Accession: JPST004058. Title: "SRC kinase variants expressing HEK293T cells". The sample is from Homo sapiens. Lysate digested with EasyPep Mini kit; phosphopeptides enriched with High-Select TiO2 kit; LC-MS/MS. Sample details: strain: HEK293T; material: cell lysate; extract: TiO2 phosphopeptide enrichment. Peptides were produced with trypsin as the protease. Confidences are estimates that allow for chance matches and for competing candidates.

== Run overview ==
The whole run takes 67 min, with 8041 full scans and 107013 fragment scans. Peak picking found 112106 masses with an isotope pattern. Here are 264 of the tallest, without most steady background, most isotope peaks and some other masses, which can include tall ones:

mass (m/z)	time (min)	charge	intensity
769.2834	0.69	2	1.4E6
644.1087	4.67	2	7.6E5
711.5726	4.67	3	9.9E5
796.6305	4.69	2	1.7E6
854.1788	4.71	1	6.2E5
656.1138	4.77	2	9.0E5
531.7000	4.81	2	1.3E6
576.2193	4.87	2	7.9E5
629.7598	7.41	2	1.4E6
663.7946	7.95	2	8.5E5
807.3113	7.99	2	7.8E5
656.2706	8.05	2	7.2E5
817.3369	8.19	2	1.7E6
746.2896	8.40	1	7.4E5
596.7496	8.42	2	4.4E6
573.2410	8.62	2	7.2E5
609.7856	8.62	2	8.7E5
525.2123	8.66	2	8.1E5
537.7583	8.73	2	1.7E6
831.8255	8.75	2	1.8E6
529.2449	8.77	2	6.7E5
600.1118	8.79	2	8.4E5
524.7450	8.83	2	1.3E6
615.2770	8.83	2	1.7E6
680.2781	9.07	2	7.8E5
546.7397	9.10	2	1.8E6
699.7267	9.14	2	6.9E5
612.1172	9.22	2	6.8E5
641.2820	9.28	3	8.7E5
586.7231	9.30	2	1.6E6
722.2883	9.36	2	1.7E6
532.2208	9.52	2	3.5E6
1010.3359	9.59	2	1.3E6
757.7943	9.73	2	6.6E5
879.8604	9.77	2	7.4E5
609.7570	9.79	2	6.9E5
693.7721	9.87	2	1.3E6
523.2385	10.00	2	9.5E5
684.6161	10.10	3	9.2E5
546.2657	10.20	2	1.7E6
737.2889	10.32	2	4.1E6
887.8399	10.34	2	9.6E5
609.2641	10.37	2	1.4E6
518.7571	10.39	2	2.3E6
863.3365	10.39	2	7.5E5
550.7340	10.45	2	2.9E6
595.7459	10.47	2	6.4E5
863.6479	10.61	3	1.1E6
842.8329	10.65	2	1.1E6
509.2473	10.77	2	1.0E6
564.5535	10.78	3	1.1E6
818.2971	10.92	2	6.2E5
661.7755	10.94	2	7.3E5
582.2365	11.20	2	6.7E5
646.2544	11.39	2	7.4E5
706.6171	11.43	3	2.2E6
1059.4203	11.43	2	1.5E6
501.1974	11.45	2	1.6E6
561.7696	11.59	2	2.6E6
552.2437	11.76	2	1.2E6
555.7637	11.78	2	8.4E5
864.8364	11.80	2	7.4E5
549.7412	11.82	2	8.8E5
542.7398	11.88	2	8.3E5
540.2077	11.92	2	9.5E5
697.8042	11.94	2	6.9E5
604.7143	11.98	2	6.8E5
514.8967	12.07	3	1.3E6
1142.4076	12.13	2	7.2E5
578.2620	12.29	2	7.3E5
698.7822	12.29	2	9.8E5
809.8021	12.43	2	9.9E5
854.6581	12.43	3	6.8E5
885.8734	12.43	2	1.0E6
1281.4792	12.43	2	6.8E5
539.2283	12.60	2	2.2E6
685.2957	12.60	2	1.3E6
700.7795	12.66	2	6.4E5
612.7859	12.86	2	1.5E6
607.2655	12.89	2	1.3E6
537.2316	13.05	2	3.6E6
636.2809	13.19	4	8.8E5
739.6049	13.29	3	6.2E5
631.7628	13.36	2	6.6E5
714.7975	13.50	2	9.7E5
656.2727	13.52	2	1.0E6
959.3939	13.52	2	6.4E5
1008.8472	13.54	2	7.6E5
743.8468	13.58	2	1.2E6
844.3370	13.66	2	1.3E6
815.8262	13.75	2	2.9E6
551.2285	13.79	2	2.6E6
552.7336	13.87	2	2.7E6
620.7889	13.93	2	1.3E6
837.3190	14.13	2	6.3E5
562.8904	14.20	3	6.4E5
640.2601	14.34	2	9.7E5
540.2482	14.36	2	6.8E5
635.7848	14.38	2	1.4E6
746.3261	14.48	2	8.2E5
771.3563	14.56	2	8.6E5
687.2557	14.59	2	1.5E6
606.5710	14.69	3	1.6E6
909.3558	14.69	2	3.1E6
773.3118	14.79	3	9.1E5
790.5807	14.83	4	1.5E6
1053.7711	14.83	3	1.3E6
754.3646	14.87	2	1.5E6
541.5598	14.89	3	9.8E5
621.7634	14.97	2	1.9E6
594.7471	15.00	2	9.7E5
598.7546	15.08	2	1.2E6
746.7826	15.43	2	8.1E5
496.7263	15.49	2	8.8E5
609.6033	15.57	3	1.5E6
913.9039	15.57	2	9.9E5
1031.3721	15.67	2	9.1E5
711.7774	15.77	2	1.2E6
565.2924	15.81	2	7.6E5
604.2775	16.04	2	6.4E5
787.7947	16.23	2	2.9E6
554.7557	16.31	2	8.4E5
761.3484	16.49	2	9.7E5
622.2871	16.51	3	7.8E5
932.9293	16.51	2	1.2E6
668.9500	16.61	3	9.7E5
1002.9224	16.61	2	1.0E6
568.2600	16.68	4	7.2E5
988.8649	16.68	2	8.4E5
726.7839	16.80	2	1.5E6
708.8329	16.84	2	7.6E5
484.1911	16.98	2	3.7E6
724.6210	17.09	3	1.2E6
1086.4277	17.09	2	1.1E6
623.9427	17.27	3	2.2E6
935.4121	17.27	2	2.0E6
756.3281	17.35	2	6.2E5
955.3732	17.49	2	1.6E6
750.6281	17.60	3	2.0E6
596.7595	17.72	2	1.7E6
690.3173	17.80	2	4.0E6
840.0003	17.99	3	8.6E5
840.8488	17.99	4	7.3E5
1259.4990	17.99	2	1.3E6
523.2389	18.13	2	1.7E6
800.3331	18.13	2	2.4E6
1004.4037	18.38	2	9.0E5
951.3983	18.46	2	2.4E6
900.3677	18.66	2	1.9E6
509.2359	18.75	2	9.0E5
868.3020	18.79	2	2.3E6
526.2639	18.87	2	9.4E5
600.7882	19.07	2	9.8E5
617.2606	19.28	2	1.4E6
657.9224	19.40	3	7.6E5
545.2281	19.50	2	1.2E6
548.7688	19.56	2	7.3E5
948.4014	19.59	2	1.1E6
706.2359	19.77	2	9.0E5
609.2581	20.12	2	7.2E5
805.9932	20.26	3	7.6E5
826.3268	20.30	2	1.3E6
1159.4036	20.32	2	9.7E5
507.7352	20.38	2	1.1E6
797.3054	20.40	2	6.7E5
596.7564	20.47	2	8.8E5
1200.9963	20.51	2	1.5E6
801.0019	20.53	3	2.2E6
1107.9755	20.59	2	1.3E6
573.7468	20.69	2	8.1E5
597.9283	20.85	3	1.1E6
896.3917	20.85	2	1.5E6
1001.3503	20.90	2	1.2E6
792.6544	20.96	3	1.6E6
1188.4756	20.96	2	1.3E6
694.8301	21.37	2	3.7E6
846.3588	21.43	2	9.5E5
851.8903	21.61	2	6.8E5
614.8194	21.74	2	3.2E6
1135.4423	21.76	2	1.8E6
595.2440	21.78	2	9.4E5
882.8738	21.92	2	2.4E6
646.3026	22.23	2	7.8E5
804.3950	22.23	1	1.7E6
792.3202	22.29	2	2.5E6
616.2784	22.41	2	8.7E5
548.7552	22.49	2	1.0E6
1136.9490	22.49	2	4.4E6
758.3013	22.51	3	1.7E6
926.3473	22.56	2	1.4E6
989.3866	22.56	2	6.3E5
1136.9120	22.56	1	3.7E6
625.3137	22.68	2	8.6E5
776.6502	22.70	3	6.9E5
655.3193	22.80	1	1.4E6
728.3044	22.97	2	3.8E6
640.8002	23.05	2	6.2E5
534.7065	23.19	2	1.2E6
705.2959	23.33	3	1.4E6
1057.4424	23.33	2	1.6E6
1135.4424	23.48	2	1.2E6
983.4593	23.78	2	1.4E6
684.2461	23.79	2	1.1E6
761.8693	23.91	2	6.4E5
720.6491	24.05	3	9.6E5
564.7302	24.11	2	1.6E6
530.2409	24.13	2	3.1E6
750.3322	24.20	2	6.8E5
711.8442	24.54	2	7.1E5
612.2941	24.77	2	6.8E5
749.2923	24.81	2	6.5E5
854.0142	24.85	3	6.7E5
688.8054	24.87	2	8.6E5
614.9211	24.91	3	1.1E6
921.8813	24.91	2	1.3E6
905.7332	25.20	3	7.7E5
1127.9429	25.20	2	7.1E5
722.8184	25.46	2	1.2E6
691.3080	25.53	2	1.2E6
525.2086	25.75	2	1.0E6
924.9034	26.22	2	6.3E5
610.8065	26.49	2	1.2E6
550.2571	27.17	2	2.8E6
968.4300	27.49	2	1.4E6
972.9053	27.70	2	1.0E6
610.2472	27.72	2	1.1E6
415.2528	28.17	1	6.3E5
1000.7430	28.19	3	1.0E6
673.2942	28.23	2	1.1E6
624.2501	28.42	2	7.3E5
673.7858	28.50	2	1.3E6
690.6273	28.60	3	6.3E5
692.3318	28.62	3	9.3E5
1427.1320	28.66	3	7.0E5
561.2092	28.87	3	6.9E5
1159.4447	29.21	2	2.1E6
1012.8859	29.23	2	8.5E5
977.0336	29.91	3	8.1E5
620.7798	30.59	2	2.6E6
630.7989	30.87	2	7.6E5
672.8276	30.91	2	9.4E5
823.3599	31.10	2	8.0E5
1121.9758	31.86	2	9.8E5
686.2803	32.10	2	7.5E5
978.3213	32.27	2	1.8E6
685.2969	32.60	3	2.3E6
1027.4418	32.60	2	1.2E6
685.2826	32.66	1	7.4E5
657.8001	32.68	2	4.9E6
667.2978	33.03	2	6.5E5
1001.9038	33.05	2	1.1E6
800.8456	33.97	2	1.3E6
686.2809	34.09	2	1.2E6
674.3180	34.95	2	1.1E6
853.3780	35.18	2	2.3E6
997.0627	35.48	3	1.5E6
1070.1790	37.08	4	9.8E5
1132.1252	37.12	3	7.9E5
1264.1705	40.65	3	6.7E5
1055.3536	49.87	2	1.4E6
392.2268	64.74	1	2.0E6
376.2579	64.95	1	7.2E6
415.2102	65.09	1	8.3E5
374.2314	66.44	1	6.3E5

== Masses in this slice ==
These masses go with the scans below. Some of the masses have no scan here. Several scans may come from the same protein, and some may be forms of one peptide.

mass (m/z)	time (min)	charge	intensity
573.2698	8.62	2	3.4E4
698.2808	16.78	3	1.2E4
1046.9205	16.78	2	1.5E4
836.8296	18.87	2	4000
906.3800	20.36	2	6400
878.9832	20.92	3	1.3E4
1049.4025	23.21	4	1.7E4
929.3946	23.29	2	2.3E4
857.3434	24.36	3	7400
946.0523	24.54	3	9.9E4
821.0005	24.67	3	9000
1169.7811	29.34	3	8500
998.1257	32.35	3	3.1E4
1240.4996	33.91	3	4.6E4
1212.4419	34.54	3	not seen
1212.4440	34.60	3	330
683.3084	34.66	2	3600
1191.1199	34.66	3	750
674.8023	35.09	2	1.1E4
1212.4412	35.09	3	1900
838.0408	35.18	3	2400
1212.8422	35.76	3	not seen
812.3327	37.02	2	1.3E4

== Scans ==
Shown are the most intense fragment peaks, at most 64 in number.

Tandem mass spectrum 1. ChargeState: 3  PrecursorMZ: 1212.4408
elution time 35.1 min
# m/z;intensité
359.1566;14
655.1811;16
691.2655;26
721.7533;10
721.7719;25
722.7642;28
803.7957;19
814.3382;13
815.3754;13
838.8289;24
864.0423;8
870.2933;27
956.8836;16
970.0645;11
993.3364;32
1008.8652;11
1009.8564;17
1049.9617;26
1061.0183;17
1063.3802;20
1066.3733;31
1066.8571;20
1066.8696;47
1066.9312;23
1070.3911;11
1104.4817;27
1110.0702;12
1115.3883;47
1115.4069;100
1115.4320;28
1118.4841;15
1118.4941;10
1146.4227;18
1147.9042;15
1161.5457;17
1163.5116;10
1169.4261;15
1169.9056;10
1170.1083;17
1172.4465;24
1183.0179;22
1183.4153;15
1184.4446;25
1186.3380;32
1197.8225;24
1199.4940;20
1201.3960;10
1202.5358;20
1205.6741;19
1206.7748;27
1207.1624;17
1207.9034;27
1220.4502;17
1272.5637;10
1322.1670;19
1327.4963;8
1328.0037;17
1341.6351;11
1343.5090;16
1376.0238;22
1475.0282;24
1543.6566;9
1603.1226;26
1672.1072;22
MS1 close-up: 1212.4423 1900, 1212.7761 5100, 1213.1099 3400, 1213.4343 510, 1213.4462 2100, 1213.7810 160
What each peak is:
m/z 691.2655: b6
m/z 721.7719: y12++
m/z 870.2933: y14-NH3++
m/z 1008.8652: y16++
m/z 1066.3733: y17++
m/z 1066.8696: y17++ isotope
m/z 1070.3911: b9
m/z 1147.9042: y18++
m/z 1169.4261: y29+++
m/z 1183.4153: y19++
m/z 1206.7748: precursor-NH3+++
m/z 1672.1072: y28++
Match: (ac)-SYPADDYESEAAYDPYAY(ph)PSDY(ph)DMHTGDPK - 0.45; or (ac)-SYPADDYESEAAYDPY(ph)AYPSDY(ph)DMHTGDPK - 0.35

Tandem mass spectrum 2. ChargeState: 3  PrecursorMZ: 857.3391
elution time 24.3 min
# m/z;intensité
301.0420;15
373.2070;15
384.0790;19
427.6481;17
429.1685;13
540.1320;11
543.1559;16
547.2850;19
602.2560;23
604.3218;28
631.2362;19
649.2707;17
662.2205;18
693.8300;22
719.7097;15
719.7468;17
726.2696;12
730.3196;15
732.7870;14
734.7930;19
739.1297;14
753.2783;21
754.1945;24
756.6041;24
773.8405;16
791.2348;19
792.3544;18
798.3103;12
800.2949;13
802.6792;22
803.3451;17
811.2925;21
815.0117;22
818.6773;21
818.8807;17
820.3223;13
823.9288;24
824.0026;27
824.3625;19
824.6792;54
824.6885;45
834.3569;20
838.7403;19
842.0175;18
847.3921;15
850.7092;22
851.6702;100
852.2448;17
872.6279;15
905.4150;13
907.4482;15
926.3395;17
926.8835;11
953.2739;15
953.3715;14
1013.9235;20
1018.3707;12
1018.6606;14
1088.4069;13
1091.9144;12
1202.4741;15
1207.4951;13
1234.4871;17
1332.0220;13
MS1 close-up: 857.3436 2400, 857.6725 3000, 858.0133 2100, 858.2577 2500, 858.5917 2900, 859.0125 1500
What each peak is:
m/z 384.0790: b3
m/z 540.1320: b5-H3PO4
m/z 604.3218: y5
m/z 662.2205: b11++
m/z 824.6792: precursor-H3PO4+++
m/z 851.6702: precursor-NH3+++
m/z 905.4150: y8
m/z 1088.4069: b10-H3PO4
Match: S(ph)SESS(ph)PNHSLHNEVADDSQLEK - 0.35; or SSES(ph)S(ph)PNHSLHNEVADDSQLEK - 0.15; or SS(ph)ESS(ph)PNHSLHNEVADDSQLEK - 0.10; or S(ph)SES(ph)SPNHSLHNEVADDSQLEK - 0.10

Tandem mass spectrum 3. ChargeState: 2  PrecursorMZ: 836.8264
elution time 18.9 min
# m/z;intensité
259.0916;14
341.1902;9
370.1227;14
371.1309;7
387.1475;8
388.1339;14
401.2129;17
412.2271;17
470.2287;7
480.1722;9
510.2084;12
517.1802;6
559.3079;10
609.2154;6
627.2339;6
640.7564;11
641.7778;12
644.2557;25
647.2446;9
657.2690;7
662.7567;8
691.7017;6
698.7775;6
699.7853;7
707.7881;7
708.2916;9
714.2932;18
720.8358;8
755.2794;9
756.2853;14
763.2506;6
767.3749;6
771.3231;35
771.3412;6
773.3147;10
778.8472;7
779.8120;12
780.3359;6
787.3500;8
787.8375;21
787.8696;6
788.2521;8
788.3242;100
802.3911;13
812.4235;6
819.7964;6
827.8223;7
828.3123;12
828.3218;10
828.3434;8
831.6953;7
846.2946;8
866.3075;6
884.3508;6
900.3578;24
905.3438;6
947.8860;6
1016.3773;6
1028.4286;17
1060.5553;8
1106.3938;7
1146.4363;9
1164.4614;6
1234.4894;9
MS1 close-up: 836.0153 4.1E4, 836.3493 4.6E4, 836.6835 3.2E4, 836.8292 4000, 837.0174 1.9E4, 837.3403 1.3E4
What each peak is:
m/z 259.0916: b2
m/z 341.1902: y3-H3PO4
m/z 370.1227: b3-H2O
m/z 388.1339: b3
m/z 412.2271: y4-H3PO4
m/z 510.2084: y4
m/z 517.1802: b4
m/z 559.3079: y5-H3PO4
m/z 627.2339: b5-H2O
m/z 657.2690: y5
m/z 698.7775: y12-H2O++
m/z 707.7881: y12++
m/z 708.2916: y12++ isotope
m/z 714.2932: y6
m/z 755.2794: b6-H2O
m/z 771.3231: y7
m/z 787.8375: precursor-H3PO4++
m/z 802.3911: y8-H3PO4
m/z 827.8223: precursor-H2O++
m/z 828.3123: precursor-NH3++
m/z 828.3218: precursor-H2O++ isotope
m/z 900.3578: y8
m/z 1016.3773: b9
m/z 1028.4286: y9
m/z 1146.4363: b10-NH3
m/z 1234.4894: b11
Match: EEEEQQEGGFAS(ph)PR - 0.99

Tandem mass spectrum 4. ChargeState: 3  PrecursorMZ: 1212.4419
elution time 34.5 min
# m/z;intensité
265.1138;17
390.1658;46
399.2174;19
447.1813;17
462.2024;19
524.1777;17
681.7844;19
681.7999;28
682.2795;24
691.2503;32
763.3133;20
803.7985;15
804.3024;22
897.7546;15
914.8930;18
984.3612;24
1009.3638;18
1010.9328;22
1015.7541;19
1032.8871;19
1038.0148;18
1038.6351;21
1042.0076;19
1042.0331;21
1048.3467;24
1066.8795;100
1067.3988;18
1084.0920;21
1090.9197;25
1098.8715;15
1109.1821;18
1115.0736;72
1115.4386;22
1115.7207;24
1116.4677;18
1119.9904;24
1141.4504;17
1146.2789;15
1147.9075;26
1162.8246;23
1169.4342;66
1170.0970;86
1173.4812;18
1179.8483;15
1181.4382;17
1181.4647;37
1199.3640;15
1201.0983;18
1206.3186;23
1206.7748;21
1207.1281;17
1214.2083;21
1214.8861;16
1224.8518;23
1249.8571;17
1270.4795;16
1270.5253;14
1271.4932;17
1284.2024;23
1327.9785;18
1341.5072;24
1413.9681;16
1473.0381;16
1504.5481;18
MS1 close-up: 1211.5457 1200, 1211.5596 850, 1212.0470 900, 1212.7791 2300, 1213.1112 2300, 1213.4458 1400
What each peak is:
m/z 265.1138: a2
m/z 390.1658: b3
m/z 681.7844: y12++
m/z 691.2503: b6
m/z 763.3133: y13++
m/z 1115.0736: y28+++
m/z 1147.9075: y18++
m/z 1181.4382: b10-H2O
m/z 1206.7748: precursor-NH3+++
m/z 1270.4795: b11
m/z 1271.4932: b11 isotope
m/z 1341.5072: b12
m/z 1473.0381: y24++
Match: (ac)-SYPADDYESEAAY(ph)DPY(ph)AYPSDYDMHTGDPK - 0.35; or (ac)-SYPADDYESEAAY(ph)DPYAY(ph)PSDYDMHTGDPK - 0.10; or (ac)-SYPADDYESEAAYDPY(ph)AY(ph)PSDYDMHTGDPK - 0.05

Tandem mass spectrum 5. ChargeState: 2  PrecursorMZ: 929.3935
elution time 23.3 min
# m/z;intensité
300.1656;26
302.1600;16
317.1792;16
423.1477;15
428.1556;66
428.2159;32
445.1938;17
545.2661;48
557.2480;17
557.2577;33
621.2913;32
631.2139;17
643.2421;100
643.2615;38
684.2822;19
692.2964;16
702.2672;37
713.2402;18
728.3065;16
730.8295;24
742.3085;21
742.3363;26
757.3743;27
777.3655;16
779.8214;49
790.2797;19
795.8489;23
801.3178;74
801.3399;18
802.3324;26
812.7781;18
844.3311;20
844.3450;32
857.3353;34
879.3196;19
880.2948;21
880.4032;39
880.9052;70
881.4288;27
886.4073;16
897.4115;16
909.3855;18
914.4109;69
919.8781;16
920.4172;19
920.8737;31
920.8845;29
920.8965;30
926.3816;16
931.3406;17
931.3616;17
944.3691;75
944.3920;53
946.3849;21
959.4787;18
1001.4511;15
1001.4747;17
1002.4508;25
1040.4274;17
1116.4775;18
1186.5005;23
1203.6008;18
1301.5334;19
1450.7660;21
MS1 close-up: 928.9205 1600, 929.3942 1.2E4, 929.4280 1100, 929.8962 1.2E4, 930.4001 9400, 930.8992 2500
What each peak is:
m/z 428.1556: y4
m/z 428.2159: b4
m/z 445.1938: DELS internal
m/z 545.2661: y6-H3PO4
m/z 557.2577: b5
m/z 643.2421: y6
m/z 730.8295: y14-H3PO4++
m/z 742.3085: y7
m/z 779.8214: y14++
m/z 801.3178: b7
m/z 844.3450: y15++
m/z 857.3353: y8
m/z 880.4032: precursor-H3PO4++
m/z 880.9052: precursor-H3PO4++ isotope
m/z 914.4109: b8
m/z 920.8737: precursor-NH3++
m/z 944.3691: y9
m/z 959.4787: y10-H3PO4
m/z 1001.4511: b9
m/z 1040.4274: y10-NH3
m/z 1116.4775: b10
m/z 1186.5005: y11
m/z 1301.5334: y12
Match: AVEQEDELSDVSQGGS(ph)K - 0.98

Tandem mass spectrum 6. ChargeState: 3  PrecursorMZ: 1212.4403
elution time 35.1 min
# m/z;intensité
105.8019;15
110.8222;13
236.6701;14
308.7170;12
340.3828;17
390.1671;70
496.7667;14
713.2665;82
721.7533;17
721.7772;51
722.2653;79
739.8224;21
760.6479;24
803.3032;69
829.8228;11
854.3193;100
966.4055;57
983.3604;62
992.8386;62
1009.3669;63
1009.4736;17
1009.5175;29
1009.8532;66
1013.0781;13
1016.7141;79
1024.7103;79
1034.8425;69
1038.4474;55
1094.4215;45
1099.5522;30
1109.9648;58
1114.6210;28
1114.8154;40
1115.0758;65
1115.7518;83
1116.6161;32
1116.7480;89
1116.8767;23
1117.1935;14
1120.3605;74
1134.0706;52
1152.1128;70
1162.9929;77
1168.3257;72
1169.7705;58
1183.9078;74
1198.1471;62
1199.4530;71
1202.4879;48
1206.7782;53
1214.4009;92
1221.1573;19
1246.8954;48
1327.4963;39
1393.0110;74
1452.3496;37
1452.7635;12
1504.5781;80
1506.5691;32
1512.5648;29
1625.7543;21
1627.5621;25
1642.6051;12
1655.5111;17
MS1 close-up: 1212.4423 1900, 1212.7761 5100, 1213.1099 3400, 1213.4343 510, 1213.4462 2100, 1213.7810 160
What each peak is:
m/z 390.1671: b3
m/z 713.2665: y12-NH3++
m/z 721.7772: y12++
m/z 803.3032: y13++
m/z 829.8228: y14-H2O++
m/z 854.3193: b7
m/z 983.3604: b8
m/z 1115.0758: y28+++
m/z 1199.4530: b10
m/z 1206.7782: precursor-NH3+++
Match: (ac)-SYPADDYESEAAY(ph)DPYAYPSDY(ph)DMHTGDPK - 0.25; or (ac)-SYPADDYESEAAYDPY(ph)AYPSDY(ph)DMHTGDPK - 0.15; or (ac)-SYPADDYESEAAYDPYAY(ph)PSDY(ph)DMHTGDPK - 0.05

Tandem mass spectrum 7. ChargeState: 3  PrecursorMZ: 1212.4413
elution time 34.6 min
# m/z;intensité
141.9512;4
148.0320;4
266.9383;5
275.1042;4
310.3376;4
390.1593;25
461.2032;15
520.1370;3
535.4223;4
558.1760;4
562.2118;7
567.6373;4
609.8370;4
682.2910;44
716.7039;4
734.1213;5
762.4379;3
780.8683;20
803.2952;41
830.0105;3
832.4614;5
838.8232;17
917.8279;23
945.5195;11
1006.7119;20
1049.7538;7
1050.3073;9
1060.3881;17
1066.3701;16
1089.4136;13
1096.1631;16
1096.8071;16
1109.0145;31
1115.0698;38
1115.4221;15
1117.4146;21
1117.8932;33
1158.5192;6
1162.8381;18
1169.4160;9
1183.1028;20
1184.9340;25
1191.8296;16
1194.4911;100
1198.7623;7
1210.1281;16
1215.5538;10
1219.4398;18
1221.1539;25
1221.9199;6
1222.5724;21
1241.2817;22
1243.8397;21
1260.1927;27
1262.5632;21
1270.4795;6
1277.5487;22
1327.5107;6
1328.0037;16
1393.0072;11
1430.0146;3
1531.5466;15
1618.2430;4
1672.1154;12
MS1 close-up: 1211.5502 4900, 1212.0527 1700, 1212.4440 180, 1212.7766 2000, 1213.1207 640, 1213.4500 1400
What each peak is:
m/z 275.1042: b2-H2O
m/z 390.1593: b3
m/z 461.2032: b4
m/z 803.2952: y13++
m/z 838.8232: y14++
m/z 1066.3701: y17++
m/z 1115.0698: y28+++
m/z 1270.4795: b11
m/z 1672.1154: y28++
Match: (ac)-SYPADDYESEAAYDPY(ph)AY(ph)PSDYDMHTGDPK - 0.10; or (ac)-SYPADDYESEAAYDPY(ph)AYPSDY(ph)DMHTGDPK - 0.10; or (ac)-SYPADDYESEAAY(ph)DPYAY(ph)PSDYDMHTGDPK - 0.10; or (ac)-SYPADDYESEAAYDPYAY(ph)PSDY(ph)DMHTGDPK - 0.10

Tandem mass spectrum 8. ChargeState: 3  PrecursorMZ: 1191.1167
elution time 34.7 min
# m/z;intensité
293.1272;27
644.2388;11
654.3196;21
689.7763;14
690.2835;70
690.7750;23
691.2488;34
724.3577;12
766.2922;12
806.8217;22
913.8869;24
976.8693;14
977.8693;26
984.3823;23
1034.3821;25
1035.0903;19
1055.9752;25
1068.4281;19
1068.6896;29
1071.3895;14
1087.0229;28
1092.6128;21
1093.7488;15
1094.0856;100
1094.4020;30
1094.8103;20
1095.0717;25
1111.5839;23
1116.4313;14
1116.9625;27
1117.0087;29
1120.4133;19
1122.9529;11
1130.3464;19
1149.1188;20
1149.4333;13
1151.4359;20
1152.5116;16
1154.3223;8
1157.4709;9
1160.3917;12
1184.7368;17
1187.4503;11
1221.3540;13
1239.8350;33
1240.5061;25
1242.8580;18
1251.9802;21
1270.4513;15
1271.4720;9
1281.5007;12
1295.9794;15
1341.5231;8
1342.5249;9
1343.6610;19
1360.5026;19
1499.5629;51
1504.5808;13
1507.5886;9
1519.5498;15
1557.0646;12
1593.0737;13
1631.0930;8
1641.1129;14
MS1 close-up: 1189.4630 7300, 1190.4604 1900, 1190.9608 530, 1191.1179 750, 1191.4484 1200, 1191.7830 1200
What each peak is:
m/z 654.3196: y6
m/z 689.7763: y12++
m/z 691.2488: b6
m/z 806.8217: y14++
m/z 976.8693: y16++
m/z 1034.3821: y17++
m/z 1093.7488: y28+++
m/z 1151.4359: y19++
m/z 1270.4513: b11
m/z 1281.5007: y11
m/z 1341.5231: b12
m/z 1342.5249: b12 isotope
m/z 1504.5808: b13
m/z 1631.0930: y28-H2O++
Match: (ac)-SYPADDYESEAAYDPY(ph)AYPSDYDM(ox)HTGDPK - 0.55; or (ac)-SYPADDYESEAAYDPYAY(ph)PSDYDM(ox)HTGDPK - 0.30

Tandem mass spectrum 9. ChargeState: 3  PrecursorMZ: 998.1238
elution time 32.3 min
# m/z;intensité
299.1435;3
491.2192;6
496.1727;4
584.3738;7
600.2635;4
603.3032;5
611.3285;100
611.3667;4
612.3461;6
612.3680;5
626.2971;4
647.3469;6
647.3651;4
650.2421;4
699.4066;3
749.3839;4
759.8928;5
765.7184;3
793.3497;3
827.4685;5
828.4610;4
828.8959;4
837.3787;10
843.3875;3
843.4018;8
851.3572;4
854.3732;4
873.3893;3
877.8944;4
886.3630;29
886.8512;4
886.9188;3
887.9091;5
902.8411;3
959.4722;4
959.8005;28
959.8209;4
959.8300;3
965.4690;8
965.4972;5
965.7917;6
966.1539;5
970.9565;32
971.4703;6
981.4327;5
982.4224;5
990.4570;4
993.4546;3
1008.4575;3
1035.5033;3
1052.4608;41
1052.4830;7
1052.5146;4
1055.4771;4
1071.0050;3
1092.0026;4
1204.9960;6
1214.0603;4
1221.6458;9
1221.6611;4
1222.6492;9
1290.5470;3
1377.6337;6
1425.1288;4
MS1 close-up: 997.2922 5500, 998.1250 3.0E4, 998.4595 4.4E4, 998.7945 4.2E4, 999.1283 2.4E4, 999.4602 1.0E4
What each peak is:
m/z 491.2192: b10++
m/z 584.3738: y5
m/z 611.3285: y11++
m/z 699.4066: y6
m/z 759.8928: y14++
m/z 827.4685: y7
m/z 837.3787: b18-H3PO4++
m/z 843.3875: y15++
m/z 877.8944: y16-H2O++
m/z 886.3630: b18++
m/z 886.9188: y16++
m/z 965.4690: precursor-H3PO4+++
m/z 970.9565: y18++
m/z 981.4327: b10
m/z 1052.4608: b11
m/z 1204.9960: b24++
m/z 1221.6458: y11
m/z 1222.6492: y11 isotope
Match: SHVEDGDIAGAPASS(ph)PEAPPAEQDPVQLK - 0.80; or SHVEDGDIAGAPAS(ph)SPEAPPAEQDPVQLK - 0.10

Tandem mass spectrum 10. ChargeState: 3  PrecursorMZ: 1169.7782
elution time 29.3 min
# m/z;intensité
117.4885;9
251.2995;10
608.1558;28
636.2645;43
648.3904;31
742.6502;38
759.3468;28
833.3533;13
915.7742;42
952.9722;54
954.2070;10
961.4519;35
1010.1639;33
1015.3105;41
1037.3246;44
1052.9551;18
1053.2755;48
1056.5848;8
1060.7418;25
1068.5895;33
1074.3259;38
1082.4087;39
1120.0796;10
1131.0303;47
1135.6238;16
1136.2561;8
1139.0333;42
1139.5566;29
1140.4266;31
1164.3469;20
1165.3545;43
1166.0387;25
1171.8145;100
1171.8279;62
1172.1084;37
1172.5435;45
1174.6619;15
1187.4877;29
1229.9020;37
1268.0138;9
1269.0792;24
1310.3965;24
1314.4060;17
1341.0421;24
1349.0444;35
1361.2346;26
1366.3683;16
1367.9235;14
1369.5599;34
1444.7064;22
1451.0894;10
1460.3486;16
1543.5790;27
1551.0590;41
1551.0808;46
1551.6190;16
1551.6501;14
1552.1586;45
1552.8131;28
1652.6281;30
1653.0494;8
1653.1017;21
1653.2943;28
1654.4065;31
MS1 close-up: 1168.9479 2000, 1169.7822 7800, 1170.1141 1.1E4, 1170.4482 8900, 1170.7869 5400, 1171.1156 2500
What each peak is: none
Match: unidentified

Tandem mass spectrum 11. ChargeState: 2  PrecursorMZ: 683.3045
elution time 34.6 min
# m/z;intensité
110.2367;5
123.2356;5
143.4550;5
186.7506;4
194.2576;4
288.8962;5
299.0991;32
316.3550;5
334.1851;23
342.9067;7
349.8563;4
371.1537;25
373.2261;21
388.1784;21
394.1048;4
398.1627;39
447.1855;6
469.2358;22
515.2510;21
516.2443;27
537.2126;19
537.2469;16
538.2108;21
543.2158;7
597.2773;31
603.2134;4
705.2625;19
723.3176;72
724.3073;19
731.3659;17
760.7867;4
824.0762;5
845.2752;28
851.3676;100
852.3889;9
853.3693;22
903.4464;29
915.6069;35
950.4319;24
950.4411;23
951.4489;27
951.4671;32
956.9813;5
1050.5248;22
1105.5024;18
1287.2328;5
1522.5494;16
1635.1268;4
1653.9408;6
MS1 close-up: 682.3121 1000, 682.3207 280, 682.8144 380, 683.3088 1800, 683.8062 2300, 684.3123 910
What each peak is:
m/z 299.0991: b4-H2O
m/z 398.1627: b5-H2O
m/z 515.2510: b6
m/z 516.2443: y9-H2O++
m/z 537.2126: y3
m/z 597.2773: y11++
m/z 723.3176: y5
m/z 851.3676: y7
m/z 950.4411: y8
m/z 951.4489: y8 isotope
Match: DGGSVVGASVFY(ph)K - 0.90

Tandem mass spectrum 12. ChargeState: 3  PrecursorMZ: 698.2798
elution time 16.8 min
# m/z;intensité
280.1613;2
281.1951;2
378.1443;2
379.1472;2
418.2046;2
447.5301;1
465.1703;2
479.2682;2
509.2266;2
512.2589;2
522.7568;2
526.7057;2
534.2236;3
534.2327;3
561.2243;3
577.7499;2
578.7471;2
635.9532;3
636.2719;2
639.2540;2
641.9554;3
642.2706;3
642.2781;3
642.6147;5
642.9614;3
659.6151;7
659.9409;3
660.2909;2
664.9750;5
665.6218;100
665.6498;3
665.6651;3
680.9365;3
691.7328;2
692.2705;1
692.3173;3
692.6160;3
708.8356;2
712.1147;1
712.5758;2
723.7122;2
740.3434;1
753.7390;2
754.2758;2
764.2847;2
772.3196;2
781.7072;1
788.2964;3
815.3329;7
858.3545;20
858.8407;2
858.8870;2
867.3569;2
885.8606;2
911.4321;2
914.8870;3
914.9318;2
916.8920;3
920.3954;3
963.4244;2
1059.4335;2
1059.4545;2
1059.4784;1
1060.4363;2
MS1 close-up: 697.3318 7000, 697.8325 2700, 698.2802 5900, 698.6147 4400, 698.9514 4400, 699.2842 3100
What each peak is:
m/z 280.1613: b3-H3PO4
m/z 378.1443: b3
m/z 465.1703: b4
m/z 534.2327: b12-H3PO4++
m/z 577.7499: b13-H3PO4++
m/z 642.2706: y13++
m/z 642.6147: y21+++
m/z 665.6218: precursor-H3PO4+++
m/z 692.2705: precursor-H2O+++
m/z 692.6160: precursor-NH3+++
m/z 858.3545: y19++
m/z 914.8870: y20++
m/z 963.4244: y21++
m/z 1059.4545: y11
Match: S(ph)PISSGSGGSHMSGTSSSSGMK - 0.90

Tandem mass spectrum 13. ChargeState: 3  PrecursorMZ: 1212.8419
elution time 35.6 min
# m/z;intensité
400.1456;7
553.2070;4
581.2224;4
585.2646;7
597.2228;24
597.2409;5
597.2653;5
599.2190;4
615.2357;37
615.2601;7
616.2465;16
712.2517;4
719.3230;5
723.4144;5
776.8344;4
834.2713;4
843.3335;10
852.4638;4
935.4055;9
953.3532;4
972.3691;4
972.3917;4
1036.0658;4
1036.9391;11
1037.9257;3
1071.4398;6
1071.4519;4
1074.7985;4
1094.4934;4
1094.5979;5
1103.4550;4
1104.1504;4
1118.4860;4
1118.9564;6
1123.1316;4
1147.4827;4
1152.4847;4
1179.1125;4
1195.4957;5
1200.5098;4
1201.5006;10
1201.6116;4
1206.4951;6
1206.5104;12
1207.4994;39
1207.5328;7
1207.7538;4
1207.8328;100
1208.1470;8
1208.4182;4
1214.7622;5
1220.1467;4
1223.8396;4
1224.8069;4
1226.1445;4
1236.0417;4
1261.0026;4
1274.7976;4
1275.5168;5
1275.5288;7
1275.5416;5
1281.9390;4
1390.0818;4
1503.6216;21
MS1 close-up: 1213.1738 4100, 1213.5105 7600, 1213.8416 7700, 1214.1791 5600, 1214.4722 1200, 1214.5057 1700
What each peak is:
m/z 400.1456: b5
m/z 597.2228: b7-H2O
m/z 615.2357: b7
m/z 719.3230: y13++
m/z 723.4144: y7
m/z 776.8344: y14++
m/z 852.4638: y8
m/z 1036.9391: y20++
m/z 1275.5288: y24++
Match: (pyro)-QGSGSSQPM(ox)EVQEGYGFGSGDDPY(ph)SSAEPHVSGVK - 0.70; or (pyro)-QGSGSSQPM(ox)EVQEGYGFGSGDDPYSS(ph)AEPHVSGVK - 0.10; or (pyro)-QGSGSSQPM(ox)EVQEGYGFGSGDDPYS(ph)SAEPHVSGVK - 0.10

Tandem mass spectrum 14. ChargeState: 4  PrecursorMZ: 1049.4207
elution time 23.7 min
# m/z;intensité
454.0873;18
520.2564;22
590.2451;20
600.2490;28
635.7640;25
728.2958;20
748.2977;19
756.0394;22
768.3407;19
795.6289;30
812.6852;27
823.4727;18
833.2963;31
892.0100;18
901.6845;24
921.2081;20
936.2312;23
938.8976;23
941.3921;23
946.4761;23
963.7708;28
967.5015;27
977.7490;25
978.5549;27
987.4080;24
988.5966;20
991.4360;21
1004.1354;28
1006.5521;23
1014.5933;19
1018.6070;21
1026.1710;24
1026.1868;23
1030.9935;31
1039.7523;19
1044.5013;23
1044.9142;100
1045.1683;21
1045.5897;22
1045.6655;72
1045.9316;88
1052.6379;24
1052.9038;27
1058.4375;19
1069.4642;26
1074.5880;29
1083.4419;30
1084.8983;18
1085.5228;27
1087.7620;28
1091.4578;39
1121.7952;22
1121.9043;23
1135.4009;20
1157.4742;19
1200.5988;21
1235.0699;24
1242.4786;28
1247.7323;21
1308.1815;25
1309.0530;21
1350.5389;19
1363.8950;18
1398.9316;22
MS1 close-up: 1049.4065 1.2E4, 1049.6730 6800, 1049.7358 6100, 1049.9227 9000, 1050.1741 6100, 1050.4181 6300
What each peak is: none
Match: none found

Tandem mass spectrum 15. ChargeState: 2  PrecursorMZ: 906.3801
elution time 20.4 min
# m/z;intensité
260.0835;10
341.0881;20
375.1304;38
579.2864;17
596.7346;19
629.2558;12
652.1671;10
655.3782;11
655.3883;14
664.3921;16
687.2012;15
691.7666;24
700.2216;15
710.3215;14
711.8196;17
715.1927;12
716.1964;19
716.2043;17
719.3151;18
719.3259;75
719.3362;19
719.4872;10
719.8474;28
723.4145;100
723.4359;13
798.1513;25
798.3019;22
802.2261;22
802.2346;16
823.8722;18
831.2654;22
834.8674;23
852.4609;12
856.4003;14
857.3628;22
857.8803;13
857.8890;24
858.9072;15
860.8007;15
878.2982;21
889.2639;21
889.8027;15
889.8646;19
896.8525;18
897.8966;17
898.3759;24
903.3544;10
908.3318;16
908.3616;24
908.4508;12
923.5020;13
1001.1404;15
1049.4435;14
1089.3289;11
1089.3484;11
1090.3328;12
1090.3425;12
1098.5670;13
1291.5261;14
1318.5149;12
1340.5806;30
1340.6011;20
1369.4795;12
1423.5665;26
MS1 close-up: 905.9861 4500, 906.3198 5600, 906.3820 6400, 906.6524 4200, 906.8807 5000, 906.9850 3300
What each peak is:
m/z 260.0835: b3
m/z 687.2012: a6
m/z 710.3215: y13-H2O++
m/z 715.1927: b6
m/z 719.3259: y13++
m/z 723.4145: y7
m/z 802.2261: b7
m/z 852.4609: y8
m/z 889.2639: b8
m/z 923.5020: y9
m/z 1089.3484: b10
m/z 1090.3425: b10 isotope
m/z 1340.5806: y12
Match: SGDDPY(ph)SSAEPHVSGVK - 0.98

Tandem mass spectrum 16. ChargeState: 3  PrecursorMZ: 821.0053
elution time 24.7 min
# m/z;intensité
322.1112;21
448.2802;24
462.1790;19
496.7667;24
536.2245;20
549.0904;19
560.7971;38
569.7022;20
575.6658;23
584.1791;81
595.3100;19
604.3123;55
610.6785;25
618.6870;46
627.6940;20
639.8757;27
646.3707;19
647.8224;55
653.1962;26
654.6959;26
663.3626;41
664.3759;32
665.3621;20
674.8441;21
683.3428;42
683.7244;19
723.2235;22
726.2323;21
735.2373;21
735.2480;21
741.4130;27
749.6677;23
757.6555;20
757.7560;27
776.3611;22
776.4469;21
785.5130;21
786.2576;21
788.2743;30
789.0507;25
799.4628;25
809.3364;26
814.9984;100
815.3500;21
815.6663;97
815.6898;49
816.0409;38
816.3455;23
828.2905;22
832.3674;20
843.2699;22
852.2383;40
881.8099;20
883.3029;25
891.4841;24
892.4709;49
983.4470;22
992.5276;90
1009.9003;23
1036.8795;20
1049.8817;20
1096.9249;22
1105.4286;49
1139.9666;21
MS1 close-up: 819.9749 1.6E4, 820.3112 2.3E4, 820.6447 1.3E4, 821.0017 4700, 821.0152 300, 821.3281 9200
What each peak is:
m/z 322.1112: b3-H3PO4
m/z 448.2802: y4
m/z 496.7667: y9++
m/z 560.7971: y10++
m/z 584.1791: b10++
m/z 595.3100: y11-H2O++
m/z 604.3123: y11++
m/z 618.6870: b11-H2O++
m/z 627.6940: b11++
m/z 647.8224: y12++
m/z 663.3626: y6
m/z 674.8441: y13-NH3++
m/z 683.3428: y13++
m/z 726.2323: b13-H2O++
m/z 735.2373: b13++
m/z 776.4469: y7
m/z 814.9984: precursor-H2O+++
m/z 843.2699: b15++
m/z 852.2383: b7
m/z 891.4841: y8
m/z 992.5276: y9
m/z 1105.4286: b20-H2O++
Match: DS(ph)HSSEEDEASSQTDLSQTISK - 0.35; or DSHS(ph)SEEDEASSQTDLSQTISK - 0.30; or DSHSS(ph)EEDEASSQTDLSQTISK - 0.30

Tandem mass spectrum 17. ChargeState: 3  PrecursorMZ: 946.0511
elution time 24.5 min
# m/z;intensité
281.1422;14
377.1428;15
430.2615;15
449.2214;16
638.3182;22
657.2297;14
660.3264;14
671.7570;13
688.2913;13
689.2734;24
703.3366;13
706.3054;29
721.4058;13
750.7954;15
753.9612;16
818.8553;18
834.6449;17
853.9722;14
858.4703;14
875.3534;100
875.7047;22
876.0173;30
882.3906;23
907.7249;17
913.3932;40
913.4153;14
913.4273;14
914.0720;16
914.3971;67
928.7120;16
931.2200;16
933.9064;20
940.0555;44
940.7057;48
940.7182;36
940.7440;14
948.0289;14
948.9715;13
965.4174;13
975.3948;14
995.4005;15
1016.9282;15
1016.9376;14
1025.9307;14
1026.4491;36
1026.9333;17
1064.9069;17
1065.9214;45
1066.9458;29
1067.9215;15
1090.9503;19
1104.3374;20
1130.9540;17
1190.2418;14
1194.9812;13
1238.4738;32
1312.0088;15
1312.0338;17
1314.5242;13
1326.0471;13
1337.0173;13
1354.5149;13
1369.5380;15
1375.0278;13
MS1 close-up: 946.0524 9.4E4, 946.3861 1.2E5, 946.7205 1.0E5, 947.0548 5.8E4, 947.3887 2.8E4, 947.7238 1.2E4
What each peak is:
m/z 430.2615: y4-H2O
m/z 688.2913: b6-H2O
m/z 689.2734: b6-NH3
m/z 706.3054: b6
m/z 721.4058: y7
m/z 858.4703: y8
m/z 875.3534: b8-NH3
m/z 913.3932: precursor-H3PO4+++
m/z 940.0555: precursor-H2O+++
m/z 975.3948: b9-H2O
m/z 1016.9282: y19-H3PO4++
m/z 1065.9214: y19++
m/z 1194.9812: y21++
m/z 1238.4738: y22++
m/z 1312.0088: y23++
m/z 1337.0173: b24-NH3++
Match: VNFSEEGETEEDDQDS(ph)SHSSVTTVK - 0.50; or VNFSEEGETEEDDQDSS(ph)HSSVTTVK - 0.35; or VNFSEEGET(ph)EEDDQDSSHSSVTTVK - 0.05

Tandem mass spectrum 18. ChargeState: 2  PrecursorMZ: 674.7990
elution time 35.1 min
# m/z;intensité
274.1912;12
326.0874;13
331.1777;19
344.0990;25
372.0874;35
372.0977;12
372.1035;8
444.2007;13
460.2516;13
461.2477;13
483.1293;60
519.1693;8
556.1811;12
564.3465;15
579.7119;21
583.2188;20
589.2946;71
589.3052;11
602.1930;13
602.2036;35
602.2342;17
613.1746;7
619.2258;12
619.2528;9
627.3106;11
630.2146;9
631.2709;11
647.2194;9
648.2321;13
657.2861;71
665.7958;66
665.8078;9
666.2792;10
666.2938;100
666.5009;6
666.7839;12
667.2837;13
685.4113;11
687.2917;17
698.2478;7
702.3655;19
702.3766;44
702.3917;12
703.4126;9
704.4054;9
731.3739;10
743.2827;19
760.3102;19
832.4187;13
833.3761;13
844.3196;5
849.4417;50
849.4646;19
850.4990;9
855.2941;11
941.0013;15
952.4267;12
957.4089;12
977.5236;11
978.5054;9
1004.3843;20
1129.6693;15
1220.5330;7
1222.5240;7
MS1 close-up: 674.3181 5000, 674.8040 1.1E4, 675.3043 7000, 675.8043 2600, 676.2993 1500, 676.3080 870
What each peak is:
m/z 274.1912: y2
m/z 344.0990: a2
m/z 372.0977: b2
m/z 460.2516: y4
m/z 483.1293: b3-NH3
m/z 589.2946: y5
m/z 619.2258: a4
m/z 647.2194: b4
m/z 665.7958: precursor-H2O++
m/z 666.2938: precursor-NH3++
m/z 702.3766: y6
m/z 743.2827: b5-NH3
m/z 760.3102: b5
m/z 832.4187: y7-NH3
m/z 849.4417: y7
m/z 977.5236: y8
m/z 1004.3843: b7
m/z 1220.5330: y9
Match: QY(ph)QFLEDAVR - 0.99

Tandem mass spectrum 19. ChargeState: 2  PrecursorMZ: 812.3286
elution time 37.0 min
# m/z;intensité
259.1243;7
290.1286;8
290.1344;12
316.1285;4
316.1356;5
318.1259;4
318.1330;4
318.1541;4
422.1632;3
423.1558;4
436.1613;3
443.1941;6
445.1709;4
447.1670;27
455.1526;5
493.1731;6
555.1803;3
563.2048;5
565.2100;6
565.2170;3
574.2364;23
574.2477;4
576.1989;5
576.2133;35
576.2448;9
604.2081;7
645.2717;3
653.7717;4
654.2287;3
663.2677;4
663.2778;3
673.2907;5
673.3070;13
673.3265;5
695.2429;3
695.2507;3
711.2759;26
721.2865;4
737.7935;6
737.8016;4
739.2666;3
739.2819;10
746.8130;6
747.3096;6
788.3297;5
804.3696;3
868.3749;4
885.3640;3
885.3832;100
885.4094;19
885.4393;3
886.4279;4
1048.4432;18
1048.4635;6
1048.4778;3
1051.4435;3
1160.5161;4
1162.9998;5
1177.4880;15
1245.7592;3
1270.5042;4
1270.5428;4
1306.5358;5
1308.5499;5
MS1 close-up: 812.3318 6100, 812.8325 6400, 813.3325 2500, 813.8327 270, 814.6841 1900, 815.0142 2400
What each peak is:
m/z 290.1344: a2
m/z 316.1285: WE internal
m/z 318.1259: b2
m/z 443.1941: y7++
m/z 445.1709: WEE internal
m/z 447.1670: b3
m/z 555.1803: PDVY(ph) internal
m/z 574.2364: y4
m/z 576.2133: b4
m/z 653.7717: y10++
m/z 673.3070: y5
m/z 711.2759: a5
m/z 737.8016: y11-H2O++
m/z 739.2819: b5
m/z 746.8130: y11++
m/z 747.3096: y11++ isotope
m/z 788.3297: y6
m/z 885.3832: y7
m/z 1048.4432: y8
m/z 1177.4880: y9
m/z 1306.5358: y10
Match: MWEEYPDVY(ph)GVR - 0.99

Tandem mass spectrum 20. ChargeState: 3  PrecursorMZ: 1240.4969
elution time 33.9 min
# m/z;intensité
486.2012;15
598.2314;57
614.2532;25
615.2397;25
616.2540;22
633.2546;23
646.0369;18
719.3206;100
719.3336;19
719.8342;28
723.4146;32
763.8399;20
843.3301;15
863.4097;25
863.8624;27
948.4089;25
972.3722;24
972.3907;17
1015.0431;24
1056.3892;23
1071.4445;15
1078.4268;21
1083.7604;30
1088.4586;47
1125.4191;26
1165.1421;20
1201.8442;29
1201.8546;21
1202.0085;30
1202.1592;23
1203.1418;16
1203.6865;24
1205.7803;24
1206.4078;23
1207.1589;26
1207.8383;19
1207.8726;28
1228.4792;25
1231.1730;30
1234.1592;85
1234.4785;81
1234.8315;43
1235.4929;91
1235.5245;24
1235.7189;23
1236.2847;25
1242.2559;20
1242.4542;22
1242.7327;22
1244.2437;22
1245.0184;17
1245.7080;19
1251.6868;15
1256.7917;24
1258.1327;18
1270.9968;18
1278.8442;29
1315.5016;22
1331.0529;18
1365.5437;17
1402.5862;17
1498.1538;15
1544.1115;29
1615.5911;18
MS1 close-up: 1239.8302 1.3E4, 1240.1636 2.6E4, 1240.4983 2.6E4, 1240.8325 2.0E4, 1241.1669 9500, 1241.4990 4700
What each peak is:
m/z 486.2012: QPME internal
m/z 614.2532: b7-H2O
m/z 615.2397: b7-NH3
m/z 719.3206: y13++
m/z 723.4146: y7
m/z 843.3301: b9-NH3
m/z 972.3722: b10-NH3
m/z 1071.4445: b11-NH3
m/z 1088.4586: b11
m/z 1207.1589: precursor-H3PO4+++
m/z 1234.1592: precursor-NH3+++
m/z 1242.4542: y23-H2O++
m/z 1315.5016: y24++
m/z 1402.5862: b14
Match: QGSGSSQPMEVQEGY(ph)GFGSGDDPY(ph)SSAEPHVSGVK as its M+2 isotope - 0.35; or QGSGSSQPMEVQEGYGFGS(ph)GDDPY(ph)SSAEPHVSGVK as its M+2 isotope - 0.10; or QGSGSSQPMEVQEGY(ph)GFGSGDDPYSS(ph)AEPHVSGVK as its M+2 isotope - 0.05

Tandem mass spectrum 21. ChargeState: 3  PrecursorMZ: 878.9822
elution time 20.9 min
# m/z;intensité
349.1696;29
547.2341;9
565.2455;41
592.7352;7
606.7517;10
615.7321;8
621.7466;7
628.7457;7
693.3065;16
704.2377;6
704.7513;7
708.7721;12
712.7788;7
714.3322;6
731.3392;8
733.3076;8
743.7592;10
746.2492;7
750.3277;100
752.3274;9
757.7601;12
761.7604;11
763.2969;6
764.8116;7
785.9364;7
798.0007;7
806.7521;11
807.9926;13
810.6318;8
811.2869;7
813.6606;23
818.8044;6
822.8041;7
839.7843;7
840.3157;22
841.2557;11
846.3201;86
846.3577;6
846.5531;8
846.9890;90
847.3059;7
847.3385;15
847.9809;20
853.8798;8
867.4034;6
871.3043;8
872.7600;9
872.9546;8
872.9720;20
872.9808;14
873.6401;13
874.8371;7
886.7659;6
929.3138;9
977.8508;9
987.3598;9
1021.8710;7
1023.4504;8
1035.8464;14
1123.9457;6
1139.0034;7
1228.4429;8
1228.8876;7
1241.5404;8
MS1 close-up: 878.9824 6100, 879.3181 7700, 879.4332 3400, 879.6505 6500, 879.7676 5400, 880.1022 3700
What each peak is:
m/z 349.1696: y3
m/z 547.2341: y5-H2O
m/z 565.2455: y5
m/z 693.3065: y6
m/z 704.2377: y12++
m/z 712.7788: y13-H3PO4++
m/z 733.3076: y7-NH3
m/z 750.3277: y7
m/z 757.7601: b13-H3PO4++
m/z 761.7604: y13++
m/z 763.2969: y14-H3PO4++
m/z 806.7521: b13++
m/z 846.3201: precursor-H3PO4+++
m/z 872.9720: precursor-H2O+++
m/z 886.7659: b14++
m/z 1023.4504: y9
m/z 1035.8464: b17++
m/z 1228.4429: b10
Match: ERDSELS(ph)DTDS(ph)GC(cam)C(cam)LGQSESDK - 0.45; or ERDS(ph)ELSDTDS(ph)GC(cam)C(cam)LGQSESDK - 0.40

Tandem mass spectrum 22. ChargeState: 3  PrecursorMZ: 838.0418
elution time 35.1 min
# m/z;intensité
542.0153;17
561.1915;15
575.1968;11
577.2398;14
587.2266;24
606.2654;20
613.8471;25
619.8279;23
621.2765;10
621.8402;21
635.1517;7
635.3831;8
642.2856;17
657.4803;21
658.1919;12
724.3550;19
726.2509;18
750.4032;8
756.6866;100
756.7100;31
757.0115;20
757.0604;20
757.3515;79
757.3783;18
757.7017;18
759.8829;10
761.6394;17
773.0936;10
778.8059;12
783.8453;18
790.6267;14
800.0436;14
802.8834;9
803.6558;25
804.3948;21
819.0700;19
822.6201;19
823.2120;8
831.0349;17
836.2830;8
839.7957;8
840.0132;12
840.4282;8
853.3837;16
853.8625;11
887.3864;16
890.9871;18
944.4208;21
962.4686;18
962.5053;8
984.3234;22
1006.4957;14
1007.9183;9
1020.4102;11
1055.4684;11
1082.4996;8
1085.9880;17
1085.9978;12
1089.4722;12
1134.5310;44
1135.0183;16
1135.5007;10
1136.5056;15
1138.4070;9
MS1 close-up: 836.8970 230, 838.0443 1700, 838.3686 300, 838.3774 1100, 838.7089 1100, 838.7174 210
What each peak is:
m/z 606.2654: y9++
m/z 642.2856: b12-H2O++
m/z 756.6866: y19+++
m/z 887.3864: b16++
m/z 962.4686: y16++
m/z 1020.4102: b9
m/z 1082.4996: y8
m/z 1085.9978: y18++
m/z 1134.5310: y19++
Match: DEPC(cam)SSTSRPALEEDVIY(ph)HVK - 0.90

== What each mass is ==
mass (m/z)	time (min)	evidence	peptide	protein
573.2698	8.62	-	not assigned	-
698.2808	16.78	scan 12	S(ph)PISSGSGGSHMSGTSSSSGMK	MED1
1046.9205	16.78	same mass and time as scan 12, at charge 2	S(ph)PISSGSGGSHMSGTSSSSGMK	MED1
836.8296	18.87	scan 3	EEEEQQEGGFAS(ph)PR	UHRF1
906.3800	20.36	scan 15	SGDDPY(ph)SSAEPHVSGVK	TRIM28
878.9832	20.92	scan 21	ERDSELS(ph)DTDS(ph)GC(cam)C(cam)LGQSESDK (only a guess)	UHRF1, if the peptide is right
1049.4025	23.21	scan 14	not assigned	-
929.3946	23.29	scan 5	AVEQEDELSDVSQGGS(ph)K	SPAG9
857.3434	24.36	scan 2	S(ph)SESS(ph)PNHSLHNEVADDSQLEK (only a guess)	KIDINS220, if the peptide is right
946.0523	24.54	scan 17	VNFSEEGETEEDDQDS(ph)SHSSVTTVK (site uncertain)	TOR1AIP1
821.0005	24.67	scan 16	DS(ph)HSSEEDEASSQTDLSQTISK (site uncertain)	TOR1AIP1
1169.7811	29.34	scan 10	not assigned	-
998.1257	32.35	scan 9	SHVEDGDIAGAPASS(ph)PEAPPAEQDPVQLK (site uncertain)	RRBP1
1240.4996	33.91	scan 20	QGSGSSQPMEVQEGY(ph)GFGSGDDPY(ph)SSAEPHVSGVK as its M+2 isotope (only a guess)	TRIM28, if the peptide is right
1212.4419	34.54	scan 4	(ac)-SYPADDYESEAAY(ph)DPY(ph)AYPSDYDMHTGDPK (only a guess)	EIF3L, if the peptide is right
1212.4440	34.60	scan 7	(ac)-SYPADDYESEAAYDPY(ph)AY(ph)PSDYDMHTGDPK (only a guess)	EIF3L, if the peptide is right
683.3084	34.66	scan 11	DGGSVVGASVFY(ph)K	SPAG9
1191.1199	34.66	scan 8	(ac)-SYPADDYESEAAYDPY(ph)AYPSDYDM(ox)HTGDPK (site uncertain)	EIF3L
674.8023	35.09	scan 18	QY(ph)QFLEDAVR	TRIM28
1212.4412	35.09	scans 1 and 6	(ac)-SYPADDYESEAAYDPYAY(ph)PSDY(ph)DMHTGDPK (site uncertain)	EIF3L
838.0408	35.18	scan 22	DEPC(cam)SSTSRPALEEDVIY(ph)HVK	UHRF1
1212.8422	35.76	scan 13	(pyro)-QGSGSSQPM(ox)EVQEGYGFGSGDDPY(ph)SSAEPHVSGVK (site uncertain)	TRIM28
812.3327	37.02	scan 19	MWEEYPDVY(ph)GVR	CHD2

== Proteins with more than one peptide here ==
- Scans 3 and 22: 2 peptides of E3 ubiquitin-protein ligase UHRF1 (UHRF1, Q96T88). These scans cover residues 167-187 and 628-641 of its 793 residues. Scan 21 may belong here too.
- Scans 5 and 11: 2 peptides of C-Jun-amino-terminal kinase-interacting protein 4 (SPAG9, O60271). These scans cover residues 257-273 and 702-714 of its 1321 residues.
- Scans 13, 15 and 18: 3 peptides of Transcription intermediary factor 1-beta (TRIM28, Q13263). These scans cover residues 241-250 and 435-469 of its 835 residues. Scan 20 may belong here too.
- Scans 16 and 17: 2 peptides of Torsin-1A-interacting protein 1 (TOR1AIP1, Q5JTV8). These scans cover residues 153-174 and 212-236 of its 583 residues.